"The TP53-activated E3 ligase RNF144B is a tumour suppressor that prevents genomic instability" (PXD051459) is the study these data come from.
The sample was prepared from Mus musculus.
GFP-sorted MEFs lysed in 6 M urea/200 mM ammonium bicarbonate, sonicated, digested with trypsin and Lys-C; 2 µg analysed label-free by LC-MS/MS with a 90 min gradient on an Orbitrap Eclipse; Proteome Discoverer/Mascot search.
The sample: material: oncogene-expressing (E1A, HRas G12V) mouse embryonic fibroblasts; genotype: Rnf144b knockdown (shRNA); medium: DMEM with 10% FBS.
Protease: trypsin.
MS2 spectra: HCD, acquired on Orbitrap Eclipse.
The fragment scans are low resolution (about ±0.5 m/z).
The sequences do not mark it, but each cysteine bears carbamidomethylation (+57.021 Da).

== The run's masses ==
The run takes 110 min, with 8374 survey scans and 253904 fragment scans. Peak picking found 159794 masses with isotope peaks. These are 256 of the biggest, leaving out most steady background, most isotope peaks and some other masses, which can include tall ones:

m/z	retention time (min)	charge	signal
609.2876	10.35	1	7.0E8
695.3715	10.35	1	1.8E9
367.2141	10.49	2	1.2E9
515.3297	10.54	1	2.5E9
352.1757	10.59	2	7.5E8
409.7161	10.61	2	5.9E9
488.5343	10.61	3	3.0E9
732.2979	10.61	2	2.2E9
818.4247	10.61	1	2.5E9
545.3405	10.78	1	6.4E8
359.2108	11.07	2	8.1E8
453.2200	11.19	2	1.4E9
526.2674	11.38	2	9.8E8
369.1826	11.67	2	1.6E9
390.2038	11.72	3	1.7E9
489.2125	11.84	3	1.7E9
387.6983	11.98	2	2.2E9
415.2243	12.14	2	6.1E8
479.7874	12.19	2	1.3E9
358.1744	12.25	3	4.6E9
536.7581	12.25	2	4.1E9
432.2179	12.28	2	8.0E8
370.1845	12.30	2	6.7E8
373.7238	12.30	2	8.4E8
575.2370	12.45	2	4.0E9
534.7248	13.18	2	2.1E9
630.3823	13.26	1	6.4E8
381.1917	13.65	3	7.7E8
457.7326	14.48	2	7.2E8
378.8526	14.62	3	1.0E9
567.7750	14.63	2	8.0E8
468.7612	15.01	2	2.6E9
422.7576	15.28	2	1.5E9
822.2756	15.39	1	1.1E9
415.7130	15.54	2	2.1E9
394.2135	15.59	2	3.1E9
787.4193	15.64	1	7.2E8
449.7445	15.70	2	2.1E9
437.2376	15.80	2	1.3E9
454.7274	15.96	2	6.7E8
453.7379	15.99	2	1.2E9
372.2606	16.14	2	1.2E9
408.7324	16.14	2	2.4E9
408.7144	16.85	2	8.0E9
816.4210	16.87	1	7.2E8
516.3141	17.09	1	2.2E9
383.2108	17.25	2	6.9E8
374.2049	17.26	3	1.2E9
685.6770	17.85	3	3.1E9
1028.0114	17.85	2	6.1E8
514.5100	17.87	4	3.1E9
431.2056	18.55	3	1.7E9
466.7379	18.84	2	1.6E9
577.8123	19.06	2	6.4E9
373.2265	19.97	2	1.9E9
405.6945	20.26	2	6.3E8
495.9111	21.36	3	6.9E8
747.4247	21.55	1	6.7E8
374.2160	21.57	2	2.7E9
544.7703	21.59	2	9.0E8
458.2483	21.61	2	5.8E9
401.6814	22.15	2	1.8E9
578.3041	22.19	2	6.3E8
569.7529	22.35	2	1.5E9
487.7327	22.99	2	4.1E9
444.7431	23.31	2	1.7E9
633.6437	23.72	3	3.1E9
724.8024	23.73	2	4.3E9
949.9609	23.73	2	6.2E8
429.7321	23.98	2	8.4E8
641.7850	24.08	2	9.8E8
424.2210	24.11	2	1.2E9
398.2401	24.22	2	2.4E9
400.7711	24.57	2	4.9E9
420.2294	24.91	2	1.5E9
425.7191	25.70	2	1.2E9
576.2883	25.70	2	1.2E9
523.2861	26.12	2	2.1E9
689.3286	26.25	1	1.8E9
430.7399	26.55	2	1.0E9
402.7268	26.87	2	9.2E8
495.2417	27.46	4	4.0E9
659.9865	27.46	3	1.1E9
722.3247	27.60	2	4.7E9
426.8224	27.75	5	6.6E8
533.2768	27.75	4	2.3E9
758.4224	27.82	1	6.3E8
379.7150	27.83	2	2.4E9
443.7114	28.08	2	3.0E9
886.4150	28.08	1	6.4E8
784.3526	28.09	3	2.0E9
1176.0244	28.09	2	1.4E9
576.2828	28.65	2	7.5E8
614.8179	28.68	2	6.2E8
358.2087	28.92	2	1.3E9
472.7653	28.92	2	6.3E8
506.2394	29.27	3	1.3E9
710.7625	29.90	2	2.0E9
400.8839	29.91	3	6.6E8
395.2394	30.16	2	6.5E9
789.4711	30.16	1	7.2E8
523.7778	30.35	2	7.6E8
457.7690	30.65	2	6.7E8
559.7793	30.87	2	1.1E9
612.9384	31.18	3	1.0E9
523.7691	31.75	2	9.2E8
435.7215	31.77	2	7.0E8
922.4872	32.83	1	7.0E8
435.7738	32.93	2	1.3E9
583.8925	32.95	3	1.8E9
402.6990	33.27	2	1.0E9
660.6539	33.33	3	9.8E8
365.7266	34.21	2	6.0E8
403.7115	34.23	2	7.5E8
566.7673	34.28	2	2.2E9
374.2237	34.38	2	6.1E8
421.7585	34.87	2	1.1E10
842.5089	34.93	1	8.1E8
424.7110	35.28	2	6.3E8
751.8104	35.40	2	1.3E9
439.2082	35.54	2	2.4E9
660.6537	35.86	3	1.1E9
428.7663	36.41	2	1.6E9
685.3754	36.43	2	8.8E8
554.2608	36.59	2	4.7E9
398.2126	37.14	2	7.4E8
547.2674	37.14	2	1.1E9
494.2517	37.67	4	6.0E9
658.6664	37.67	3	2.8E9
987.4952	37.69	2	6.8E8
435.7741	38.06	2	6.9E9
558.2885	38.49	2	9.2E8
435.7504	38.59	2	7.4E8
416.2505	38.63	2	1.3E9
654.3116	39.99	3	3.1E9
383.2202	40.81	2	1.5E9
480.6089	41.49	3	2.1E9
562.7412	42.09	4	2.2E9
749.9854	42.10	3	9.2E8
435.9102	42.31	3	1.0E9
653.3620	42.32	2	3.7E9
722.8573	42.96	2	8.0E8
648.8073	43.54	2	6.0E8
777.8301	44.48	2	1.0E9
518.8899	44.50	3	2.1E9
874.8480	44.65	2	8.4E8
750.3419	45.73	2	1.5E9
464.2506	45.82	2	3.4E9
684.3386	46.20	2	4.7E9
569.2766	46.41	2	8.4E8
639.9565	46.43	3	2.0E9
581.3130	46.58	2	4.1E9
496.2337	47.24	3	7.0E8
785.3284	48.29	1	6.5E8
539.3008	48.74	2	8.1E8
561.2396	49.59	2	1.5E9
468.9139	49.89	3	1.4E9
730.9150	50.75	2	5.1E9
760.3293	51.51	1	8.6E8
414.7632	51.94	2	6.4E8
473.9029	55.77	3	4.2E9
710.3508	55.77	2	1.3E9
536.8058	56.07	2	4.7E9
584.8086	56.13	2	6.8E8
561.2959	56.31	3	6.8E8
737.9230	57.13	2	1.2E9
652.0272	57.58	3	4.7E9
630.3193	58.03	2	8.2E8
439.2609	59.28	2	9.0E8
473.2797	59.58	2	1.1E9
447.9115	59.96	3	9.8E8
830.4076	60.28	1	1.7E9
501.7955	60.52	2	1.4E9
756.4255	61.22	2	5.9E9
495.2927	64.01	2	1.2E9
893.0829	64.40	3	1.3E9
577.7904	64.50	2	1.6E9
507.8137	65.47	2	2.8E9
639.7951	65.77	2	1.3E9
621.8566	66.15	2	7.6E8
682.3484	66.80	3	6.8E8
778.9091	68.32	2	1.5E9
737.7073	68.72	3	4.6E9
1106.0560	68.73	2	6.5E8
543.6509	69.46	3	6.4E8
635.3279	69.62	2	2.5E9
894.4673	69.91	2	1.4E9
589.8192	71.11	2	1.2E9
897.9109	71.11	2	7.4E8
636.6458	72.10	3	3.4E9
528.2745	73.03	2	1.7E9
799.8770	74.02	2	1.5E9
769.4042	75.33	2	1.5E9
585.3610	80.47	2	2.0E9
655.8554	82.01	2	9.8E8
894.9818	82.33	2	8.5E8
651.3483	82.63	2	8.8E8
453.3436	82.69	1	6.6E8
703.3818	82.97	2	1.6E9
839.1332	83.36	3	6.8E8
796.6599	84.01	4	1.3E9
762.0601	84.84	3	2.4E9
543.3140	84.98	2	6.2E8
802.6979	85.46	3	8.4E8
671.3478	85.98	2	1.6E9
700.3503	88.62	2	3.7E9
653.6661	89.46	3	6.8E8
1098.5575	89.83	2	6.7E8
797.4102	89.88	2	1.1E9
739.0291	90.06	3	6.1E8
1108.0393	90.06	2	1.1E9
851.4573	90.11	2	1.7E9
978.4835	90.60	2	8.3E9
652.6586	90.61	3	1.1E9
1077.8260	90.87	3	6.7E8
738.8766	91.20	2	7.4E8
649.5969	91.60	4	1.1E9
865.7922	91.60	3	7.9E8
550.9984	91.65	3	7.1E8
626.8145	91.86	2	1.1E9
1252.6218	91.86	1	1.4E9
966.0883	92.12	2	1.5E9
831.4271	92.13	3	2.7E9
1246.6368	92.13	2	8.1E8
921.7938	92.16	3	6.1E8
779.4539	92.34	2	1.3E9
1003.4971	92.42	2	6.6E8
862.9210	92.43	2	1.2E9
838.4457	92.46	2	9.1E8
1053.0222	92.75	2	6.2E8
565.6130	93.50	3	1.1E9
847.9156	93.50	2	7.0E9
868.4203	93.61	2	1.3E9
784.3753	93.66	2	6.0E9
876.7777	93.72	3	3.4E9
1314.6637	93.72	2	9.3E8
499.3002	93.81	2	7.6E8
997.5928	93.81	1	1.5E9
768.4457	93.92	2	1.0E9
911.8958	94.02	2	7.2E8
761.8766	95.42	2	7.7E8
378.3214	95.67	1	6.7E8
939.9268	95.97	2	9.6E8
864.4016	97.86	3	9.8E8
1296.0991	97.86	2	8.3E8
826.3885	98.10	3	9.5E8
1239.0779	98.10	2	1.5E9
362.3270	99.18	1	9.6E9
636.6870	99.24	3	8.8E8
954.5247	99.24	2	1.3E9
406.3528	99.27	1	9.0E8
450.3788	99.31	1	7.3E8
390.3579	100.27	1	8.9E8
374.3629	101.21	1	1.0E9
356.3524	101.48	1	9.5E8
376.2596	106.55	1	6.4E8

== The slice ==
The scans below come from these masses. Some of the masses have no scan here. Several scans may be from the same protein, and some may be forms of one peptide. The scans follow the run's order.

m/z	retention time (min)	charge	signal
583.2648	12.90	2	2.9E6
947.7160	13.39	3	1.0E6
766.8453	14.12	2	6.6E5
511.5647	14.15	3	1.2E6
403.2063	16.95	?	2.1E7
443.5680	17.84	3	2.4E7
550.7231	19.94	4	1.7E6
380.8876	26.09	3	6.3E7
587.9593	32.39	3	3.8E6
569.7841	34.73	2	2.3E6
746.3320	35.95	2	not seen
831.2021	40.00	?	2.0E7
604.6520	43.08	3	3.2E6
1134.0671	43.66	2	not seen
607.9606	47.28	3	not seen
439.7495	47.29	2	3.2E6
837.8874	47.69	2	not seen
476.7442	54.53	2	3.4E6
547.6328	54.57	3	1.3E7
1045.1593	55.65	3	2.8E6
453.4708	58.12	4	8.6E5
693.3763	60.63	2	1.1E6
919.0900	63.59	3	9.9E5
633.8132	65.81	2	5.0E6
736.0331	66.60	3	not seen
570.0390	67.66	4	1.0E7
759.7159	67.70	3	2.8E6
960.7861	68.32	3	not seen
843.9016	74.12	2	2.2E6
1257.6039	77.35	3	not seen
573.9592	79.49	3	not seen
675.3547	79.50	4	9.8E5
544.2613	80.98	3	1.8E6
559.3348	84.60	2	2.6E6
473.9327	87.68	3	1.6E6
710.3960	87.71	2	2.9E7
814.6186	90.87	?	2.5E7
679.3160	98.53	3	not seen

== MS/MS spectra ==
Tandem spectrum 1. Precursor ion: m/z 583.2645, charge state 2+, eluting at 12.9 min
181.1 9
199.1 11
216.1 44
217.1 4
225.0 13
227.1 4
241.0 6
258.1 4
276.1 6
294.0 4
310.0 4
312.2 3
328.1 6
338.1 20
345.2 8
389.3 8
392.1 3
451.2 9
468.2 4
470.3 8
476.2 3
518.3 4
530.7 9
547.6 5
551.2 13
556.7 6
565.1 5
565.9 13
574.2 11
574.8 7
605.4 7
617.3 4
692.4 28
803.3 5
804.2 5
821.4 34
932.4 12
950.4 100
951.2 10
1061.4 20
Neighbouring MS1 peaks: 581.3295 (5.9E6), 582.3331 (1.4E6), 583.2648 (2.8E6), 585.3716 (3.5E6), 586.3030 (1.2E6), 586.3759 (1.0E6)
Peak assignments: y8 950.4 | b2 216.1 | y7 821.4 | y6 692.4 | y9-NH3 1061.4 | y8-H2O 932.4 | b2-NH3 199.1 | p-H2O++ 574.2 | y8 M+1 951.2 | y9-H2O++ 530.7 | y3 389.3 | b3 345.2 | y5 605.4 | y2 276.1 | b3-NH3 328.1 | y7-H2O 803.3 | y4 518.3 | y2-H2O 258.1
Ranked matches:
1) SQEESSELEK, probability 0.99
Protein: Centromere protein H (Cenph, Q9QYM8)

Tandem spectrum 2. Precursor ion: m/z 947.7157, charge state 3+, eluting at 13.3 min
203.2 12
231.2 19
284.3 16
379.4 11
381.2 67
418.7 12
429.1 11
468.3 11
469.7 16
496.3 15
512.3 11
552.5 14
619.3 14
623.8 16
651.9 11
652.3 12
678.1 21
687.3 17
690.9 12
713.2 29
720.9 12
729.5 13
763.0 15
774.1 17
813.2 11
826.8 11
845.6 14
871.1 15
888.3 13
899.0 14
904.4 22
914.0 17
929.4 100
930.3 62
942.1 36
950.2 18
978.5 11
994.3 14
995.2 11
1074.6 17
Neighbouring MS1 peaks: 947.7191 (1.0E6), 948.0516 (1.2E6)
Peak assignments: y3 381.2 | p-H2O+++ 942.1 | b2 231.2 | y9 1074.6 | y14++ 687.3 | y6 774.1 | y2 284.3 | y4 496.3 | y24++ 994.3 | y7 888.3 | a2 203.2 | y13++ 651.9
Ranked matches:
1) TEN(+0.98)AGDQHGGGGGGGSGAAGGGGGENYDDPHK, probability 0.50
2) TENAGDQHGGGGGGGSGAAGGGGGEN(+0.98)YDDPHK, probability 0.10
3) TENAGDQ(+0.98)HGGGGGGGSGAAGGGGGENYDDPHK, probability 0.10
4) none of these, probability 0.30
Too few site-determining ions to place the modification firmly.
Protein: Heterogeneous nuclear ribonucleoprotein L (Hnrnpl, Q8R081), if the peptide is right

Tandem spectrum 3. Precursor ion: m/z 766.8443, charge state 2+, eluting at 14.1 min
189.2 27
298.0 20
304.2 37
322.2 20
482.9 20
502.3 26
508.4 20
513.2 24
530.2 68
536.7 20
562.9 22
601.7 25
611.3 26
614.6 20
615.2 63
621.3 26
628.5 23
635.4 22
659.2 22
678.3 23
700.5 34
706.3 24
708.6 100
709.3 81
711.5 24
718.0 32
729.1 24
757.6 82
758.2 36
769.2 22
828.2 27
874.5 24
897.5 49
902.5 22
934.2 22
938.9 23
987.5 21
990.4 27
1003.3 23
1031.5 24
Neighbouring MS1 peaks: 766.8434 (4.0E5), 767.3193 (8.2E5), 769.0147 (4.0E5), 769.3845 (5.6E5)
Peak assignments: p-H2O++ 757.6 | y12++ 709.3 | y4 530.2 | b11++ 615.2 | y2 304.2 | y12-H2O++ 700.5 | b4 502.3 | b8 874.5 | y4-NH3 513.2 | y9 1031.5 | y5 659.2
Ranked matches:
1) DRTEATAEEPEER, probability 0.90
Protein: Nuclear receptor corepressor 1 (Ncor1, Q5RIM6)

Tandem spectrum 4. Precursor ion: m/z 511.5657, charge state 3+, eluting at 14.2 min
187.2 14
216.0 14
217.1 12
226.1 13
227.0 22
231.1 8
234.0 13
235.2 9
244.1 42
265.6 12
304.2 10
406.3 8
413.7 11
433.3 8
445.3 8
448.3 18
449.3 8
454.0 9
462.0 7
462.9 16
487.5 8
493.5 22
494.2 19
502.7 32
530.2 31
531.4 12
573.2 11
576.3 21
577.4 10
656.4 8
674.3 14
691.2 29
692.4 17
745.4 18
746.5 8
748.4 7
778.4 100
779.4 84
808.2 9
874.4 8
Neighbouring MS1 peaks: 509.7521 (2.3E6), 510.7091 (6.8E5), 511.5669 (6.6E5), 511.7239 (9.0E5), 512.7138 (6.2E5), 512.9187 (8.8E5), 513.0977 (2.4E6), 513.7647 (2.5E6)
Same neutral mass as scan 3, in a different charge state and at about the same time. Shared peaks include that scan's b8, y2 and y4.
Peak assignments: a2 244.1 | b9++ 502.7 | y4 530.2 | b7 745.4 | b3++ 187.2 | b6 674.3 | y4++ 265.6 | y4 M+1 531.4 | b5 573.2 | y2 304.2 | b8 874.4 | b6-H2O 656.4 | y3 433.3 | b7 M+1 746.5
Ranked matches:
1) DRTEATAEEPEER, probability 0.99
Protein: Nuclear receptor corepressor 1 (Ncor1, Q5RIM6)

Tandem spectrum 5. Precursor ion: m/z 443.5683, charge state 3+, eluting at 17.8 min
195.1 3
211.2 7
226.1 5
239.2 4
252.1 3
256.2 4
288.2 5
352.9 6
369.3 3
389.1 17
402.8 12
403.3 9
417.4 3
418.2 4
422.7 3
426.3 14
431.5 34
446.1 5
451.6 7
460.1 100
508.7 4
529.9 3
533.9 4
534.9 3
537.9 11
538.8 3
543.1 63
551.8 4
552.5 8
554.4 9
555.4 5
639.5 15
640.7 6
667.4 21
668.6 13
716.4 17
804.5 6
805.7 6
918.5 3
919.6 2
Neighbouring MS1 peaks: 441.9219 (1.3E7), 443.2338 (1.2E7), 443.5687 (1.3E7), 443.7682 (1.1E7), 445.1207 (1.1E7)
Peak assignments: y9++ 460.1 | y5 543.1 | y8++ 431.5 | b7 639.5 | y7++ 403.3 | b7 M+1 640.7
Ranked matches:
1) QAPIGGDFPAVQ(+0.98)K, probability 0.30
2) none of these, probability 0.70
Protein: Dystrophin (Dmd, P11531), if the peptide is right

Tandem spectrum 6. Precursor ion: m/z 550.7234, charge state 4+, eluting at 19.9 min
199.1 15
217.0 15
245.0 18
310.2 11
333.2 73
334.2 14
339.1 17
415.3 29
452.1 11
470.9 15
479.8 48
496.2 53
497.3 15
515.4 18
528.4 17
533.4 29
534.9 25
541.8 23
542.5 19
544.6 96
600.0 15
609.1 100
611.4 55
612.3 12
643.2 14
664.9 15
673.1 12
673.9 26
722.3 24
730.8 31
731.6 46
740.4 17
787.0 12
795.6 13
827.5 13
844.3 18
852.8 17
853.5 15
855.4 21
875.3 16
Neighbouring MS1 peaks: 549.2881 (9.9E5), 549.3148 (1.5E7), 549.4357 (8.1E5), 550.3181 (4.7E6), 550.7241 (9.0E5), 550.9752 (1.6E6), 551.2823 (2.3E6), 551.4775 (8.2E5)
Peak assignments: b10++ 609.1 | b9++ 544.6 | y3 333.2 | y5 611.4 | y4 496.2 | b8++ 479.8 | b12++ 730.8 | b7++ 415.3 | y7 855.4 | y6 740.4 | b14++ 852.8 | b4 528.4 | b10-H2O++ 600.0 | y4 M+1 497.3 | b5 643.2 | b13++ 795.6 | y5 M+1 612.3
Ranked matches:
1) RFSHDGEEEEEDEDYGTR, probability 0.99
Protein: Zinc finger CCCH domain-containing protein 14 (Zc3h14, Q8BJ05)

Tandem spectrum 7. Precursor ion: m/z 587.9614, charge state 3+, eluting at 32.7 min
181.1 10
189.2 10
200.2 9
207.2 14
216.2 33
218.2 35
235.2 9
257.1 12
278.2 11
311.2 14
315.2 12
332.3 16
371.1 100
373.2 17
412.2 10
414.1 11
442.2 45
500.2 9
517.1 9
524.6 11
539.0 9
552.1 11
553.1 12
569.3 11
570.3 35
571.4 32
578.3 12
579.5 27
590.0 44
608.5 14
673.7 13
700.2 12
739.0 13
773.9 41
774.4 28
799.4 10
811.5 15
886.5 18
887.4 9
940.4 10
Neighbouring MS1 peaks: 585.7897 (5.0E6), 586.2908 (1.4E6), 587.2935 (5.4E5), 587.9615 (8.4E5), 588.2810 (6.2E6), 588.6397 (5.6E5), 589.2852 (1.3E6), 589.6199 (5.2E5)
Peak assignments: y14++ 773.9 | b2 216.2 | y8 886.5 | y3 373.2 | y11++ 608.5 | y5++ 315.2 | y6 700.2 | y7 799.4 | y8 M+1 887.4 | y9++ 500.2
Ranked matches:
1) SQAEMTDLSVAQKPEK, probability 0.99
Protein: a variant or close relative of Zinc finger CCCH domain-containing protein 14 (Zc3h14, Q8BJ05)

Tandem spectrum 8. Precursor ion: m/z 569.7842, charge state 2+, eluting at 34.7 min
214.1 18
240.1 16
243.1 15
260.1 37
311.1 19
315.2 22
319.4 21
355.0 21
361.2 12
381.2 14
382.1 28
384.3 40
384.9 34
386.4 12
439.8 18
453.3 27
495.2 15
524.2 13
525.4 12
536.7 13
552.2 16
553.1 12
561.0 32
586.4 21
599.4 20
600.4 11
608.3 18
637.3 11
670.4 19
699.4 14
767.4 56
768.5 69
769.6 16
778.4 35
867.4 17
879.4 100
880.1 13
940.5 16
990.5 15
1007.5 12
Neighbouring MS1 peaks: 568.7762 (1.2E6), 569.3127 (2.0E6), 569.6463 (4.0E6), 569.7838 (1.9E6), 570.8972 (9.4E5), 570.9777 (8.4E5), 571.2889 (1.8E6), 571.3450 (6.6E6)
Peak assignments: y8 879.4 | b2 or y2 260.1 | y7 or b7 778.4 | p-H2O++ 561.0 | y5 608.3 | b2-NH3 243.1 | b3 or y3 361.2 | y9 1007.5
Ranked matches:
1) MQTGLSCTLK, probability 0.99
Protein: Nibrin (Nbn, Q9R207)

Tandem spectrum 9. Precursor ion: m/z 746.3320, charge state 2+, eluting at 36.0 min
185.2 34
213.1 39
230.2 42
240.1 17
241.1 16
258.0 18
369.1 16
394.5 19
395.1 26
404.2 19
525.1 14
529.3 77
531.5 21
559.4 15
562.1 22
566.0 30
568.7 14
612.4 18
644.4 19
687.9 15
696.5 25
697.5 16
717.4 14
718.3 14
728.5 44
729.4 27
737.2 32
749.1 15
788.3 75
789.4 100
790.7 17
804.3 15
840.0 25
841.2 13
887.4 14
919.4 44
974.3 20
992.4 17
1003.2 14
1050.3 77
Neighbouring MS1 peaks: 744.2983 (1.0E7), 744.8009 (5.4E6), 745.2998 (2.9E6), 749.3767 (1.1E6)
Peak assignments: y4 529.3 | y8 1050.3 | y7 919.4 | b2 213.1 | a2 185.2 | p-H2O++ 737.2 | y5 644.4 | y6 804.3
Ranked matches:
1) VLTQMDCDPEQR, probability 0.99
Protein: Dystonin (Dst, Q91ZU6)

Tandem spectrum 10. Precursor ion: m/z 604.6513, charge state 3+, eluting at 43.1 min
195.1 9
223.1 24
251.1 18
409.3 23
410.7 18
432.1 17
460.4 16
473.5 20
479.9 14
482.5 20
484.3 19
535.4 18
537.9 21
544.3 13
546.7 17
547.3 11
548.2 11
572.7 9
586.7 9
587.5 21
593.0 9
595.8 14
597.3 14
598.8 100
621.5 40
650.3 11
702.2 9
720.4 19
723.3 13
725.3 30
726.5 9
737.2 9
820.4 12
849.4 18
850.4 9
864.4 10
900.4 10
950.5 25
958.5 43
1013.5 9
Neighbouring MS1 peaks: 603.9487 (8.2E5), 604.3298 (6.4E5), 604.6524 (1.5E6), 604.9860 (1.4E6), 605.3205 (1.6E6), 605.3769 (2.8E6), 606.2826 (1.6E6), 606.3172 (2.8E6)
Peak assignments: p-H2O+++ 598.8 | y5 621.5 | b6 725.3 | y8 950.5 | y3 409.3 | b9-H2O++ 537.9 | b10-H2O++ 587.5 | b8++ 482.5 | b8-H2O++ 473.5 | y6 720.4 | b4 484.3 | y7 849.4 | y9-H2O++ 535.4 | b7++ 432.1 | b9++ or b14+++ 546.7 | b5 597.3 | y9++ 544.3 | b6 M+1 726.5 | y7 M+1 850.4
Ranked matches:
1) RIVDLQHTEVPDAYR, probability 0.99
Protein: Protein NATD1 (Natd1, Q9DBW3)

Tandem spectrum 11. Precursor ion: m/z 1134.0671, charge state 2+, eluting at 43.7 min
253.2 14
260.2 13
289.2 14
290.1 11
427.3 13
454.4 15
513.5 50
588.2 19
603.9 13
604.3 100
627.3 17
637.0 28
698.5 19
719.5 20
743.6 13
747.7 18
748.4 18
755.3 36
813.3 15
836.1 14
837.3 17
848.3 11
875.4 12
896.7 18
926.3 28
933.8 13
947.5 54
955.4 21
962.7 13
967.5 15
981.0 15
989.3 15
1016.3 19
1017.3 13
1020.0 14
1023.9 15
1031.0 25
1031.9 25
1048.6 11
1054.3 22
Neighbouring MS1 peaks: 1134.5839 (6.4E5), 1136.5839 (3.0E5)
Peak assignments: y5 604.3 | y8 947.5 | b4 513.5 | b6 755.3 | b8 955.4 | y6 719.5 | b2-NH3 253.2 | y2 289.2 | y7 848.3
Ranked matches:
1) LRQDLEAEHVEVEDTTLNR, probability 0.99
Protein: BolA-like protein 2 (Bola2, Q8BGS2)

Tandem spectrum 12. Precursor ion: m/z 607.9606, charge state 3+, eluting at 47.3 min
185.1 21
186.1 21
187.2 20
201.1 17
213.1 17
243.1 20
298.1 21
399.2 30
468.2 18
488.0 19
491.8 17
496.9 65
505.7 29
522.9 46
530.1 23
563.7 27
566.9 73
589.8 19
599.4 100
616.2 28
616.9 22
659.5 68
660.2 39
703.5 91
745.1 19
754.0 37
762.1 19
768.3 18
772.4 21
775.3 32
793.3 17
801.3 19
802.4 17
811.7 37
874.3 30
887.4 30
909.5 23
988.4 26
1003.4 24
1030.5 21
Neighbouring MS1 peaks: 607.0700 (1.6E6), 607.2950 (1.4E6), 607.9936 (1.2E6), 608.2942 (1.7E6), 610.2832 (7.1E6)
Peak assignments: y13++ or b14++ 703.5 | y10++ 566.9 | y5 659.5 | y12++ 660.2 | y15++ 811.7 | y14++ 754.0 | y3-H2O or b4-H2O 399.2 | y7 887.4 | y11++ 616.2 | y4 530.1 | y6 772.4 | b3-H2O 298.1 | b10++ 468.2 | b2 201.1
Ranked matches:
1) EADTSSVGGMDIELNRK, probability 0.99
Protein: Nibrin (Nbn, Q9R207)

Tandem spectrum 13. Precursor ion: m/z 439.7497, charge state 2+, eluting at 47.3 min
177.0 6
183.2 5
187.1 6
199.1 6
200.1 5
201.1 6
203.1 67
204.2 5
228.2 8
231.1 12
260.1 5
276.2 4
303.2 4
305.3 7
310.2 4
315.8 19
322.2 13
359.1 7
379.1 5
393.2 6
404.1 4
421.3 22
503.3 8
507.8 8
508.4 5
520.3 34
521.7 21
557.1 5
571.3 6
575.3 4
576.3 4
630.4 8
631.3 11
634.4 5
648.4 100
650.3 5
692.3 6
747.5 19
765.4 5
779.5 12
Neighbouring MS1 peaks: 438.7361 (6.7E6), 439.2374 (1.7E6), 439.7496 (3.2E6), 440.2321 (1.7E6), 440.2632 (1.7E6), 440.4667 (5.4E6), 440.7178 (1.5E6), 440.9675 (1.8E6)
Peak assignments: y5 648.4 | a2 203.1 | y4 520.3 | y3 421.3 | y6 747.5 | y2 322.2 | b2 231.1 | y5-NH3 631.3 | y5-H2O 630.4 | y4-NH3 503.3 | b3 359.1
Ranked matches:
1) MVQVVFR, probability 0.99
Protein: Lysophosphatidic acid phosphatase type 6 (Acp6, Q8BP40)

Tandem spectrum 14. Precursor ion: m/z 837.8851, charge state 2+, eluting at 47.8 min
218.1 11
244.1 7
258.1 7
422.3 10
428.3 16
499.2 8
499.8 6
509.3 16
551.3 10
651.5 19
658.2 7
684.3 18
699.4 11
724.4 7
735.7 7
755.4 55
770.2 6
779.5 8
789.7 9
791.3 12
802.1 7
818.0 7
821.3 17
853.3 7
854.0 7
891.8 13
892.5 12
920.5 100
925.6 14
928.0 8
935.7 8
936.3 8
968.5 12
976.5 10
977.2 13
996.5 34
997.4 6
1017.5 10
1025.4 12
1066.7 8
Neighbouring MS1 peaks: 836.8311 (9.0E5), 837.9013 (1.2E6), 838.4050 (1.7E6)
Peak assignments: no ion series assigned
Ranked matches: unassigned

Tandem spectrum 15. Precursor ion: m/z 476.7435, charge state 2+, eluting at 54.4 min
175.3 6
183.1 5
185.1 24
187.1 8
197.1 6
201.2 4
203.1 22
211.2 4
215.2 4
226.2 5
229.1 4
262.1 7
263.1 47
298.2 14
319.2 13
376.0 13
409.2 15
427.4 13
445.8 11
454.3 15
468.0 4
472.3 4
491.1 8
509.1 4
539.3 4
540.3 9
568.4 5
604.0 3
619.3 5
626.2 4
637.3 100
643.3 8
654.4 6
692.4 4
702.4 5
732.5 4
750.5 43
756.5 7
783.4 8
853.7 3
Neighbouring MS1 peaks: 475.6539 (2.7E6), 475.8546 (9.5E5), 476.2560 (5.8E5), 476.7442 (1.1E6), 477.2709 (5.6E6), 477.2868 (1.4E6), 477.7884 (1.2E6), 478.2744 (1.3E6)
Peak assignments: y5 637.3 | y6 750.5 | b2-H2O 185.1 | b2 203.1 | y3 409.2 | b3-H2O 298.2 | y6++ 376.0 | y5++ 319.2 | y4 540.3 | y2 262.1 | y5-H2O 619.3 | y6-H2O 732.5
Ranked matches:
1) TTLPMFDK, probability 0.99
Protein: Branched-chain-amino-acid aminotransferase, cytosolic (Bcat1, P24288)

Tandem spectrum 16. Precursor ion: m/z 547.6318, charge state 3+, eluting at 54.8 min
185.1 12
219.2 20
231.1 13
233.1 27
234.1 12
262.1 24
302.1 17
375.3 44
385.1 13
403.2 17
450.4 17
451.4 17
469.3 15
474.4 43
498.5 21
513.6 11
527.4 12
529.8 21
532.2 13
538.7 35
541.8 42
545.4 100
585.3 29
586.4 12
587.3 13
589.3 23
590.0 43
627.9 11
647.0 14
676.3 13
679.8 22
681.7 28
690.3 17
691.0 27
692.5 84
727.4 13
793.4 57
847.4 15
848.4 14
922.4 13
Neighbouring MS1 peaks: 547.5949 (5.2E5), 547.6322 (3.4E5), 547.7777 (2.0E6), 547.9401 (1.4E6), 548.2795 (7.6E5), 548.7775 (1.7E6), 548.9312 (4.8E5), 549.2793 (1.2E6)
Peak assignments: y5 545.4 | y6 692.5 | y7 793.4 | y3 375.3 | y4 474.4 | b5-H2O 585.3 | y2 262.1 | b5++ 302.1 | b7 847.4 | y8 922.4
Ranked matches:
1) YILRGDETFAVLSR with an M+1 precursor, probability 0.99
Protein: 5'-nucleotidase domain containing 2 (Nt5dc2, A0A2I3BR81)

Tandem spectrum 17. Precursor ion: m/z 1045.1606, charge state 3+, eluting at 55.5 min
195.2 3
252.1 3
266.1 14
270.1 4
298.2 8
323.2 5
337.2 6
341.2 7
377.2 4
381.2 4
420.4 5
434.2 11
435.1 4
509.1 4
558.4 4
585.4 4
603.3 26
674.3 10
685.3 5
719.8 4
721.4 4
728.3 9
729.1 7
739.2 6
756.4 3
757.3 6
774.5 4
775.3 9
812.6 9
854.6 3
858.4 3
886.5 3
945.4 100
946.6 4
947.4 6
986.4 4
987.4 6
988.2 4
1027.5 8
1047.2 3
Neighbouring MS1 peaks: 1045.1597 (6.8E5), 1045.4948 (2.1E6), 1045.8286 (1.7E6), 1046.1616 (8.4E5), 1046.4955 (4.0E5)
Peak assignments: y20++ 945.4 | y5 603.3 | y6 674.3 | y15++ 728.3 | y7 775.3 | y17++ 812.6 | y9 947.4 | y3 377.2 | b9 886.5 | a9 858.4
Ranked matches:
1) STAPEATVECAQPPAPAPATAPATATAPEDDK, probability 0.90
Protein: Chromodomain-helicase-DNA-binding protein 4 (Chd4, Q6PDQ2)

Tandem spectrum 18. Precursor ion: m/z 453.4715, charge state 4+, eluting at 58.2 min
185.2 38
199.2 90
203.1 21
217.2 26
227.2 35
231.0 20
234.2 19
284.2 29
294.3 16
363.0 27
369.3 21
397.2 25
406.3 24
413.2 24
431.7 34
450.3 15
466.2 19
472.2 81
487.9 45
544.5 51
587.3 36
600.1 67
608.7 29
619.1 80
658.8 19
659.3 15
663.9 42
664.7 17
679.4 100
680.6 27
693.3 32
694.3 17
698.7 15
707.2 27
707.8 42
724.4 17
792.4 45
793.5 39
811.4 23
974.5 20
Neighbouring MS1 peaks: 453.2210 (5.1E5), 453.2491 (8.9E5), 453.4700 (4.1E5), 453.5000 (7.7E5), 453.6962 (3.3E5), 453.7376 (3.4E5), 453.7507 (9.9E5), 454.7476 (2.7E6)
Peak assignments: y11++ 619.1 | b13+++ or b9-H2O++ 487.9 | y2-NH3 217.2 | y4 406.3 | y11+++ 413.2 | a2 203.1 | b9-H2O 974.5 | b2 231.0 | y2 234.2 | b7-H2O 724.4
Ranked matches:
1) DDVMLPALHFHQGDSK with an M+1 precursor, probability 0.40
2) none of these, probability 0.60
Protein: TBC1 domain family member 15 (Tbc1d15, Q9CXF4), if the peptide is right

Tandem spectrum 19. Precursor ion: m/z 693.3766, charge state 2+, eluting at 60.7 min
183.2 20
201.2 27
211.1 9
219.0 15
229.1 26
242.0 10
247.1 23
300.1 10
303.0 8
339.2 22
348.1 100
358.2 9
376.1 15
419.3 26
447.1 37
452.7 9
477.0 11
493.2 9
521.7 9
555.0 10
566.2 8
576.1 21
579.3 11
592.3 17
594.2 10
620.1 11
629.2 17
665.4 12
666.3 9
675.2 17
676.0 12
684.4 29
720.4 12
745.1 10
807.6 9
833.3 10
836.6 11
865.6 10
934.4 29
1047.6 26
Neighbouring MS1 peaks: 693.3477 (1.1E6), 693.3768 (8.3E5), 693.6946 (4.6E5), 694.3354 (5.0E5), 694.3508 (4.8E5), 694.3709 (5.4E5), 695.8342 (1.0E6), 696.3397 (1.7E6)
Peak assignments: p-H2O++ 684.4 | y8 934.4 | y9 1047.6 | y2-NH3 229.1 | b3 339.2 | a2 183.2 | y5 592.3 | y6 720.4 | y7 833.3 | b8 865.6 | b2 211.1
Ranked matches:
1) PLQLTLQACDVK, probability 0.99
Protein: Zinc finger ZZ-type and EF-hand domain-containing protein 1 (Zzef1, Q5SSH7)

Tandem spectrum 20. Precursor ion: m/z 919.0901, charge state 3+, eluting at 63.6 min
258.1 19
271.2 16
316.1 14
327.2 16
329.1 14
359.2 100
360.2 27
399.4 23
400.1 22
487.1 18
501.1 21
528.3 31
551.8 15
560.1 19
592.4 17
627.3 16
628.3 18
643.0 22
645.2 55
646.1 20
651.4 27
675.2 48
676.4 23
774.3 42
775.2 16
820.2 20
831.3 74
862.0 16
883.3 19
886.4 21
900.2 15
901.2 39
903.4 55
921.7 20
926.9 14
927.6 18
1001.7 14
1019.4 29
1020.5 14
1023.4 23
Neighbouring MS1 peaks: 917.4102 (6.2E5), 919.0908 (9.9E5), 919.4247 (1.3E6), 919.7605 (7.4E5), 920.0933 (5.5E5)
Peak assignments: y3 359.2 | y8 831.3 | b9 903.4 | y6 645.2 | b6 675.2 | y7 774.3 | b5 528.3 | y10 1019.4 | y3 M+1 360.2 | b4 400.1 | b9-NH3 886.4 | y6 M+1 646.1 | y4 487.1 | y6-NH3 628.3 | y6-H2O 627.3 | b3 271.2 | y7 M+1 775.2 | y10 M+1 1020.5 | y19++ 926.9
Ranked matches:
1) AAQEQFGGNPFATVGSSSTSGEGTQPSR, probability 0.90
Protein: Ubiquilin-2 (Ubqln2, Q9QZM0)

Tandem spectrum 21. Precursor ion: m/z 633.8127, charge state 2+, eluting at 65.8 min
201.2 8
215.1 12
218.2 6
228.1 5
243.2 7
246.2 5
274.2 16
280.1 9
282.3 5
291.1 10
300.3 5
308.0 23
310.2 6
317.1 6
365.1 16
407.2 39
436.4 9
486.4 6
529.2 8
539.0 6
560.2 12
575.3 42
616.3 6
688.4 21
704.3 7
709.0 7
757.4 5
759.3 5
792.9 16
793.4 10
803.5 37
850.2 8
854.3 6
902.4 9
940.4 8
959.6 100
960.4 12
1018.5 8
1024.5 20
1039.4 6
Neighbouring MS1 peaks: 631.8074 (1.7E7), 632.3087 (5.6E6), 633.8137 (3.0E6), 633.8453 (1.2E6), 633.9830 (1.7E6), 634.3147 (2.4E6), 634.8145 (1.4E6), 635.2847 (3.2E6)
Peak assignments: y9 959.6 | y5 575.3 | y3 407.2 | y7 803.5 | b2 308.0 | y6 688.4 | b3 365.1 | y9 M+1 960.4 | y10++ 560.2 | b2-NH3 291.1 | y8 902.4 | a2 280.1 | b9-NH3 940.4 | y2 310.2
Ranked matches:
1) FCGVDLPAPYK, probability 0.99
Protein: tRNA pseudouridine synthase Pus10 (Pus10, Q9D3U0)

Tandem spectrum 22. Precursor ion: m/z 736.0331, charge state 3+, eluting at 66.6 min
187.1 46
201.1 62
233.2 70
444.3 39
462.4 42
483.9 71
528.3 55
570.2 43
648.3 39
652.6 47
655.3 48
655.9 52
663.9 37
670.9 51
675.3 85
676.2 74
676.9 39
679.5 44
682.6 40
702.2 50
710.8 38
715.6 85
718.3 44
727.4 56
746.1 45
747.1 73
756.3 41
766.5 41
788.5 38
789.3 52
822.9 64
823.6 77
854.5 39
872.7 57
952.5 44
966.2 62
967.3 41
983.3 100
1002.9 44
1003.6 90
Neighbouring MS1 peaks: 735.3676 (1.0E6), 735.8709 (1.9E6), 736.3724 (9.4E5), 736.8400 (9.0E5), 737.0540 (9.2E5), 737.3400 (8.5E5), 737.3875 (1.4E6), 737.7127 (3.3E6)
Peak assignments: b12++ 715.6 | y15++ 822.9 | b2 201.1 | y16++ 872.7 | y13++ or y19+++ 702.2 | y12++ 652.6 | y18++ 1002.9 | y14++ 766.5 | y6 648.3
Ranked matches:
1) TVCTVLEVECTHGAVFVAGR with an M+1 precursor, probability 0.75
2) none of these, probability 0.25
Protein: tRNA pseudouridine synthase Pus10 (Pus10, Q9D3U0), if the peptide is right

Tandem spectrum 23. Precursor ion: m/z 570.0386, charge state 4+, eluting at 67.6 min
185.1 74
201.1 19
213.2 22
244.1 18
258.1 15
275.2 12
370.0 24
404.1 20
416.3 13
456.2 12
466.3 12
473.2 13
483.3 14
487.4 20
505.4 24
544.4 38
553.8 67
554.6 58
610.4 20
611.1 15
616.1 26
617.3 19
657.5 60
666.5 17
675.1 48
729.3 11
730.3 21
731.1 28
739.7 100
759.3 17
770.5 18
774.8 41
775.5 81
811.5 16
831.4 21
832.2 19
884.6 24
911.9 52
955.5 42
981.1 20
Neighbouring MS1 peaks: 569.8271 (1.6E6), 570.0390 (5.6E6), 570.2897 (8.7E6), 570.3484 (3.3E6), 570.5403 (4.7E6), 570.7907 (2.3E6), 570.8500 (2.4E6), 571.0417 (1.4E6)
Peak assignments: y12++ 739.7 | a2 185.1 | y9++ 553.8 | y15++ 911.9 | y11++ 675.1 | y13++ 774.8 | b5 616.1 | y8++ 505.4 | b2 213.2 | y14++ 831.4 | y10++ 610.4 | y3 404.1 | y6 759.3 | y2-NH3 258.1 | y2 275.2 | b4 456.2 | b6 729.3
Ranked matches:
1) LVNECLAEELPHIHAFEQK, probability 0.99
Protein: BolA-like protein 2 (Bola2, Q8BGS2)

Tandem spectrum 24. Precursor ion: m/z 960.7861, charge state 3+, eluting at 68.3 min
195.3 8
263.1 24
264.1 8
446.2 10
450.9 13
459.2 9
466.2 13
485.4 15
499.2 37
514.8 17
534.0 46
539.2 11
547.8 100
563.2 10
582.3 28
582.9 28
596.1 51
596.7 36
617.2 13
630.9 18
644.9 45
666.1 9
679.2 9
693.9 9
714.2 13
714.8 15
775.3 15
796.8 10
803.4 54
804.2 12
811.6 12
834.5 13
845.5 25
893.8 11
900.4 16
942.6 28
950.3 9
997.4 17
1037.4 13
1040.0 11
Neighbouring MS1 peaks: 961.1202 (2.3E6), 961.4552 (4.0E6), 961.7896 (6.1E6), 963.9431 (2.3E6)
Peak assignments: b10++ 547.8 | b7 803.4 | b11++ 596.1 | b12++ 644.9 | b9++ 499.2 | y18++ 942.6 | y16++ 845.5 | y2 263.1 | b9 997.4 | b8 900.4 | b8++ 450.9 | b7 M+1 804.2 | y20++ 1040.0 | y17++ 893.8 | y15++ 796.8 | b4 446.2 | b6 666.1 | y4 459.2
Ranked matches:
1) YGPQYGHPPPPPPPPDYGPHADSPVLM, probability 0.90
Protein: Heterogeneous nuclear ribonucleoprotein L (Hnrnpl, Q8R081)

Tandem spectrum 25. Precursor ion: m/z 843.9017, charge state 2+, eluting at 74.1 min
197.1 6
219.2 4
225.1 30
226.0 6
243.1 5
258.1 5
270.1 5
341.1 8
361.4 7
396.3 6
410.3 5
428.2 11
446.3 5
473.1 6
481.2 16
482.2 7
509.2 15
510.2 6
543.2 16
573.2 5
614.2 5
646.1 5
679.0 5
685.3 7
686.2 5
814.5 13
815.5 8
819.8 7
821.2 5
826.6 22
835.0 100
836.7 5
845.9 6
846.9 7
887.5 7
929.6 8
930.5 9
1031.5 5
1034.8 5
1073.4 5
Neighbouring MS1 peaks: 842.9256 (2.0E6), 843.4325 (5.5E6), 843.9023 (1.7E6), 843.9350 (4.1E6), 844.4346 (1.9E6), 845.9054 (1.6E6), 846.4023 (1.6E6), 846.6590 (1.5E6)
Peak assignments: p-H2O++ 835.0 | b2-H2O 225.1 | y6 543.2 | y5-H2O 428.2 | b7 887.5 | b5 646.1 | b2 243.1 | y7 614.2 | y5 446.3 | b9 1073.4
Ranked matches:
1) LEFQQQLGEAPGDASP, probability 0.90
Protein: Bublin coiled-coil protein (Bbln, P58686)

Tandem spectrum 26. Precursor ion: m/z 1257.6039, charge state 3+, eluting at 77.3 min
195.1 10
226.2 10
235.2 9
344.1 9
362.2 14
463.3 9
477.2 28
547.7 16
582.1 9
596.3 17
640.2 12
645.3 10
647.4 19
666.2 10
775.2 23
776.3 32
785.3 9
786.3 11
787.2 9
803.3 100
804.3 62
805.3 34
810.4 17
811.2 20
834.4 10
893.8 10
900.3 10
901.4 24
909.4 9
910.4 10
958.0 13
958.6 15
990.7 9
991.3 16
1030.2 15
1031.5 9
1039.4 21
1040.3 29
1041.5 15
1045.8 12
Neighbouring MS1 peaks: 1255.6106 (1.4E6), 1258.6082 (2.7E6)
Relative to scan 24, the neutral mass is about 890.45 Da heavier. The peaks in common include that scan's b6, b7, b8, b10++, b11++ and b12++.
Peak assignments: b7 803.3 | b7 M+1 804.3 | y14++ 776.3 | y4 477.2 | y19++ 1039.4 | y6 647.4 | y7 810.4 | b11++ 596.3 | b10++ 547.7 | y3 362.2 | b7-NH3 786.3 | b12++ 645.3 | b8 900.3 | b6 666.2 | b7-H2O 785.3 | y8 909.4
Ranked matches:
1) YGPQYGHPPPPPPPPDYGPHADSPVLMVYGLDQSK, probability 0.90
Protein: Heterogeneous nuclear ribonucleoprotein L (Hnrnpl, Q8R081)

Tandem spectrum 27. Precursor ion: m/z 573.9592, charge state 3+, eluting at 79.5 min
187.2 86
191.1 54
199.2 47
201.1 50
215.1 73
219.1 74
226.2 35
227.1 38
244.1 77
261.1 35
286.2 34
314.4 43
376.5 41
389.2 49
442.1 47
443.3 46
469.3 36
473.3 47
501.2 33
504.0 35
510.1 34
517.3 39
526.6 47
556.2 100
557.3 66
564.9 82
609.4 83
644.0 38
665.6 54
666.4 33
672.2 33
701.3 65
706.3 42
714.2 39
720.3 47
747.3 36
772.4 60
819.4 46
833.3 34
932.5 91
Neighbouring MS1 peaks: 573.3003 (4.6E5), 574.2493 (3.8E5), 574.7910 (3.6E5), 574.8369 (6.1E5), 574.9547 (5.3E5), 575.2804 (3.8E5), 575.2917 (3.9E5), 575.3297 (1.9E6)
Peak assignments: y2 244.1 | y5 557.3 | y7 772.4 | b3 389.2 | b6 720.3 | b7 819.4 | y12++ 666.4 | y9++ 501.2
Ranked matches:
1) QLFMEAVEQSEALPK, probability 0.99
Protein: Transport and Golgi organization 2 homolog (Tango2, P54797)

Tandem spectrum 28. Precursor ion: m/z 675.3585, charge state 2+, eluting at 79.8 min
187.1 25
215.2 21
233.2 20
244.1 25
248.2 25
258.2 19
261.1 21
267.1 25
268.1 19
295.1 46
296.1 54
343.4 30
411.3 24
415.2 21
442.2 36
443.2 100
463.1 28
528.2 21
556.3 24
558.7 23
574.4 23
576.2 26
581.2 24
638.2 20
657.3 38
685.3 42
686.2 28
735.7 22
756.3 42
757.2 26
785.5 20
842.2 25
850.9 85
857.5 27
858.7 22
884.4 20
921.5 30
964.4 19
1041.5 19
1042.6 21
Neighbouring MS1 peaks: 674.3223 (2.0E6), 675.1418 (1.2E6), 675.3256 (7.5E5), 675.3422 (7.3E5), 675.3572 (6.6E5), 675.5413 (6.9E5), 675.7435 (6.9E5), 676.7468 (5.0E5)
Peak assignments: no ion series assigned
Ranked matches: not identified

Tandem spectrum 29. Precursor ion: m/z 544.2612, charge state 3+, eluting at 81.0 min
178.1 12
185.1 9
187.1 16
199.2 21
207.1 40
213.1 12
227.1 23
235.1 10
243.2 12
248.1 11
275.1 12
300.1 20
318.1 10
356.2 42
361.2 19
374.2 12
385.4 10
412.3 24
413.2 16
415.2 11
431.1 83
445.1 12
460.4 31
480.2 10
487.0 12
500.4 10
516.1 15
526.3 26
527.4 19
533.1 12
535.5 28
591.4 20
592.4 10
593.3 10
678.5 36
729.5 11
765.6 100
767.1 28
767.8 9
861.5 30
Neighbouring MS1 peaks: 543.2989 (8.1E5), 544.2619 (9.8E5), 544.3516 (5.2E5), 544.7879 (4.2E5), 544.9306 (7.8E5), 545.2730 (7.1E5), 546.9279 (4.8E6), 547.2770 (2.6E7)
Peak assignments: y8++ 431.1 | b3-NH3 356.2 | y3++ 207.1 | b13++ 678.5 | b2-NH3 227.1 | y10++ or b10++ 516.1 | y9++ or b9++ 480.2 | y4 500.4
Ranked matches:
1) DQEIDAVTSATSHTR, probability 0.90
Protein: Fas-binding factor 1 (Fbf1, A2A870)

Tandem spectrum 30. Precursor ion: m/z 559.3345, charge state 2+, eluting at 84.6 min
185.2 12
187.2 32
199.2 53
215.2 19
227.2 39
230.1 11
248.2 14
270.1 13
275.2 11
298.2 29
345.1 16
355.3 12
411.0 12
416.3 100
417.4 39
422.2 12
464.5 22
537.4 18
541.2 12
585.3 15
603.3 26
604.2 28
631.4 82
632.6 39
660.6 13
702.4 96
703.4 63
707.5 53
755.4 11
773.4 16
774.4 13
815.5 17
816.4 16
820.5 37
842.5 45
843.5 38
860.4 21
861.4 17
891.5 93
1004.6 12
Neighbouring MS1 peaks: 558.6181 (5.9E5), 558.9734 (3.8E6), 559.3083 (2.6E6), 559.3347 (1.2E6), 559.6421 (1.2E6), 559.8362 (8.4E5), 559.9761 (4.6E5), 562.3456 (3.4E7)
Peak assignments: y8 891.5 | y6 707.5 | a2 199.2 | b2 227.2 | y7 820.5 | b3 298.2 | y4 537.4 | y9 1004.6 | y7++ 411.0 | y2 275.2
Ranked matches:
1) LLALGIFDQK, probability 0.99
Protein: Lysophosphatidic acid phosphatase type 6 (Acp6, Q8BP40)

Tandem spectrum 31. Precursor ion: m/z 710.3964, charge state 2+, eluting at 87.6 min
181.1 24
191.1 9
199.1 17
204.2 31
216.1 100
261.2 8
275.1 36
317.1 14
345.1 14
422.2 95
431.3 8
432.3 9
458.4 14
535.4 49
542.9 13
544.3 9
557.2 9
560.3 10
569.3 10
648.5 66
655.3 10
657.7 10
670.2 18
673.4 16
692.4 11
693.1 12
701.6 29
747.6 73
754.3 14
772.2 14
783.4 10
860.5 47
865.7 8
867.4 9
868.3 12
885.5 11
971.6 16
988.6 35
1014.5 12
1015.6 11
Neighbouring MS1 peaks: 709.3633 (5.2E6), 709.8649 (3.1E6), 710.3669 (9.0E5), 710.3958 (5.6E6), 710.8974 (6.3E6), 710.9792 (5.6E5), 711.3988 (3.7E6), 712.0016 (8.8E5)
Peak assignments: b2 216.1 | y4 422.2 | y7 747.6 | y6 648.5 | y5 535.4 | y8 860.5 | y3 275.1 | y9 988.6 | y2 204.2 | p-H2O++ 701.6 | b2-NH3 199.1 | b6 673.4 | y9-NH3 971.6 | b3 317.1 | b7-H2O 754.3 | b8 885.5 | b5 560.3 | b6-H2O 655.3 | b8-H2O 867.4 | b4 432.3
Ranked matches:
1) SQTDQLVLIFAGK, probability 0.99
Protein: Ubiquilin-2 (Ubqln2, Q9QZM0)

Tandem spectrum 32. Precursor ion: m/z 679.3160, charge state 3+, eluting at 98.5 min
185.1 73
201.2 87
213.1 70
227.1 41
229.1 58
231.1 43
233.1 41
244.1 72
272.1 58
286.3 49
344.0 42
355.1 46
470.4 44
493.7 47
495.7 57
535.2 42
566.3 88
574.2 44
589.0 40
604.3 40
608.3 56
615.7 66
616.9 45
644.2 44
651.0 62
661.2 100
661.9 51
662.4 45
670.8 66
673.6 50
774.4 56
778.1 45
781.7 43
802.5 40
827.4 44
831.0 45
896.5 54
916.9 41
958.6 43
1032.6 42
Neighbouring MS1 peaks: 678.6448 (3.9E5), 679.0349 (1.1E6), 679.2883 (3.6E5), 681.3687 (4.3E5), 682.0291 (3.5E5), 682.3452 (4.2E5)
Peak assignments: p-H2O+++ 673.6 | a3 286.3 | y5-H2O 470.4 | b14++ 644.2 | b19++ 916.9
Ranked matches:
1) QGKGEDEGSAGSLACTQVGGK, probability 0.90
Protein: Retinitis pigmentosa 1-like 1 protein (Rp1l1, Q8CGM2)

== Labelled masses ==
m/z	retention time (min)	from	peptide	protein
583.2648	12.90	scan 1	SQEESSELEK	Cenph
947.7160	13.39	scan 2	TEN(+0.98)AGDQHGGGGGGGSGAAGGGGGENYDDPHK (uncertain)	Hnrnpl, if the peptide is right
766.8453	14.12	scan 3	DRTEATAEEPEER	Ncor1
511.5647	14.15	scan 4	DRTEATAEEPEER	Ncor1
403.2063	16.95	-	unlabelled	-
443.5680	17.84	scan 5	QAPIGGDFPAVQ(+0.98)K (only a guess)	Dmd, if the peptide is right
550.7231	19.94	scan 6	RFSHDGEEEEEDEDYGTR	Zc3h14
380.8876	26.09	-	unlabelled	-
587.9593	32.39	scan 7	SQAEMTDLSVAQKPEK	a variant or close relative of Zc3h14
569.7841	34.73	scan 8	MQTGLSCTLK	Nbn
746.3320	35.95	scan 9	VLTQMDCDPEQR	Dst
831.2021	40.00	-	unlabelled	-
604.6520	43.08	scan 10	RIVDLQHTEVPDAYR	Natd1
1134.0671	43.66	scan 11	LRQDLEAEHVEVEDTTLNR	Bola2
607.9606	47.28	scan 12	EADTSSVGGMDIELNRK	Nbn
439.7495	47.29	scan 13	MVQVVFR	Acp6
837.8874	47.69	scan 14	unlabelled	-
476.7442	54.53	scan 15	TTLPMFDK	Bcat1
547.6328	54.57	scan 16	YILRGDETFAVLSR with an M+1 precursor	Nt5dc2
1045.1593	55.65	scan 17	STAPEATVECAQPPAPAPATAPATATAPEDDK	Chd4
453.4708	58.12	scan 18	DDVMLPALHFHQGDSK with an M+1 precursor (only a guess)	Tbc1d15, if the peptide is right
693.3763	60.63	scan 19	PLQLTLQACDVK	Zzef1
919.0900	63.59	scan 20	AAQEQFGGNPFATVGSSSTSGEGTQPSR	Ubqln2
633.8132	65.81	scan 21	FCGVDLPAPYK	Pus10
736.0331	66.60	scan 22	TVCTVLEVECTHGAVFVAGR with an M+1 precursor (uncertain)	Pus10, if the peptide is right
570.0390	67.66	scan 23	LVNECLAEELPHIHAFEQK	Bola2
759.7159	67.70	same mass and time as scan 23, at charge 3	LVNECLAEELPHIHAFEQK	Bola2
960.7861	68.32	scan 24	YGPQYGHPPPPPPPPDYGPHADSPVLM	Hnrnpl
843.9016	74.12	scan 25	LEFQQQLGEAPGDASP	Bbln
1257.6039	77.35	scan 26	YGPQYGHPPPPPPPPDYGPHADSPVLMVYGLDQSK	Hnrnpl
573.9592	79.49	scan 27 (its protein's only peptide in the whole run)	QLFMEAVEQSEALPK	Tango2 (rests on one peptide)
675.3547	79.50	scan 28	unlabelled	-
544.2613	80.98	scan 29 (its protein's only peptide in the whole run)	DQEIDAVTSATSHTR	Fbf1 (rests on one peptide)
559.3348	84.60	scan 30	LLALGIFDQK	Acp6
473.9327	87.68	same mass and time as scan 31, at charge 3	SQTDQLVLIFAGK	Ubqln2
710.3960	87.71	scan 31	SQTDQLVLIFAGK	Ubqln2
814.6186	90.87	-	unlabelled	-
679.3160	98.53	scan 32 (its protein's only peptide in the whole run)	QGKGEDEGSAGSLACTQVGGK	Rp1l1 (rests on one peptide)

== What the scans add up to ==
- Scans 6 and 7: 2 peptides of Zinc finger CCCH domain-containing protein 14 (Zc3h14, Q8BJ05) or of its close relatives.
- Scans 8 and 12: 2 peptides of Nibrin (Nbn, Q9R207). These scans cover residues 83-92 and 516-532 of its 751 residues.
- Scans 11 and 23: 2 peptides of BolA-like protein 2 (Bola2, Q8BGS2). These scans cover residues 12-30 and 55-73 of its 86 residues.
- Scans 13 and 30: 2 peptides of Lysophosphatidic acid phosphatase type 6 (Acp6, Q8BP40). These scans cover residues 45-51 and 334-343 of its 418 residues.
- Scans 20 and 31: 2 peptides of Ubiquilin-2 (Ubqln2, Q9QZM0). These scans cover residues 67-79 and 293-320 of its 638 residues.
- Scans 24 and 26: 2 peptides of Heterogeneous nuclear ribonucleoprotein L (Hnrnpl, Q8R081). These scans cover residues 356-390 of its 586 residues. Scan 2 may belong here too.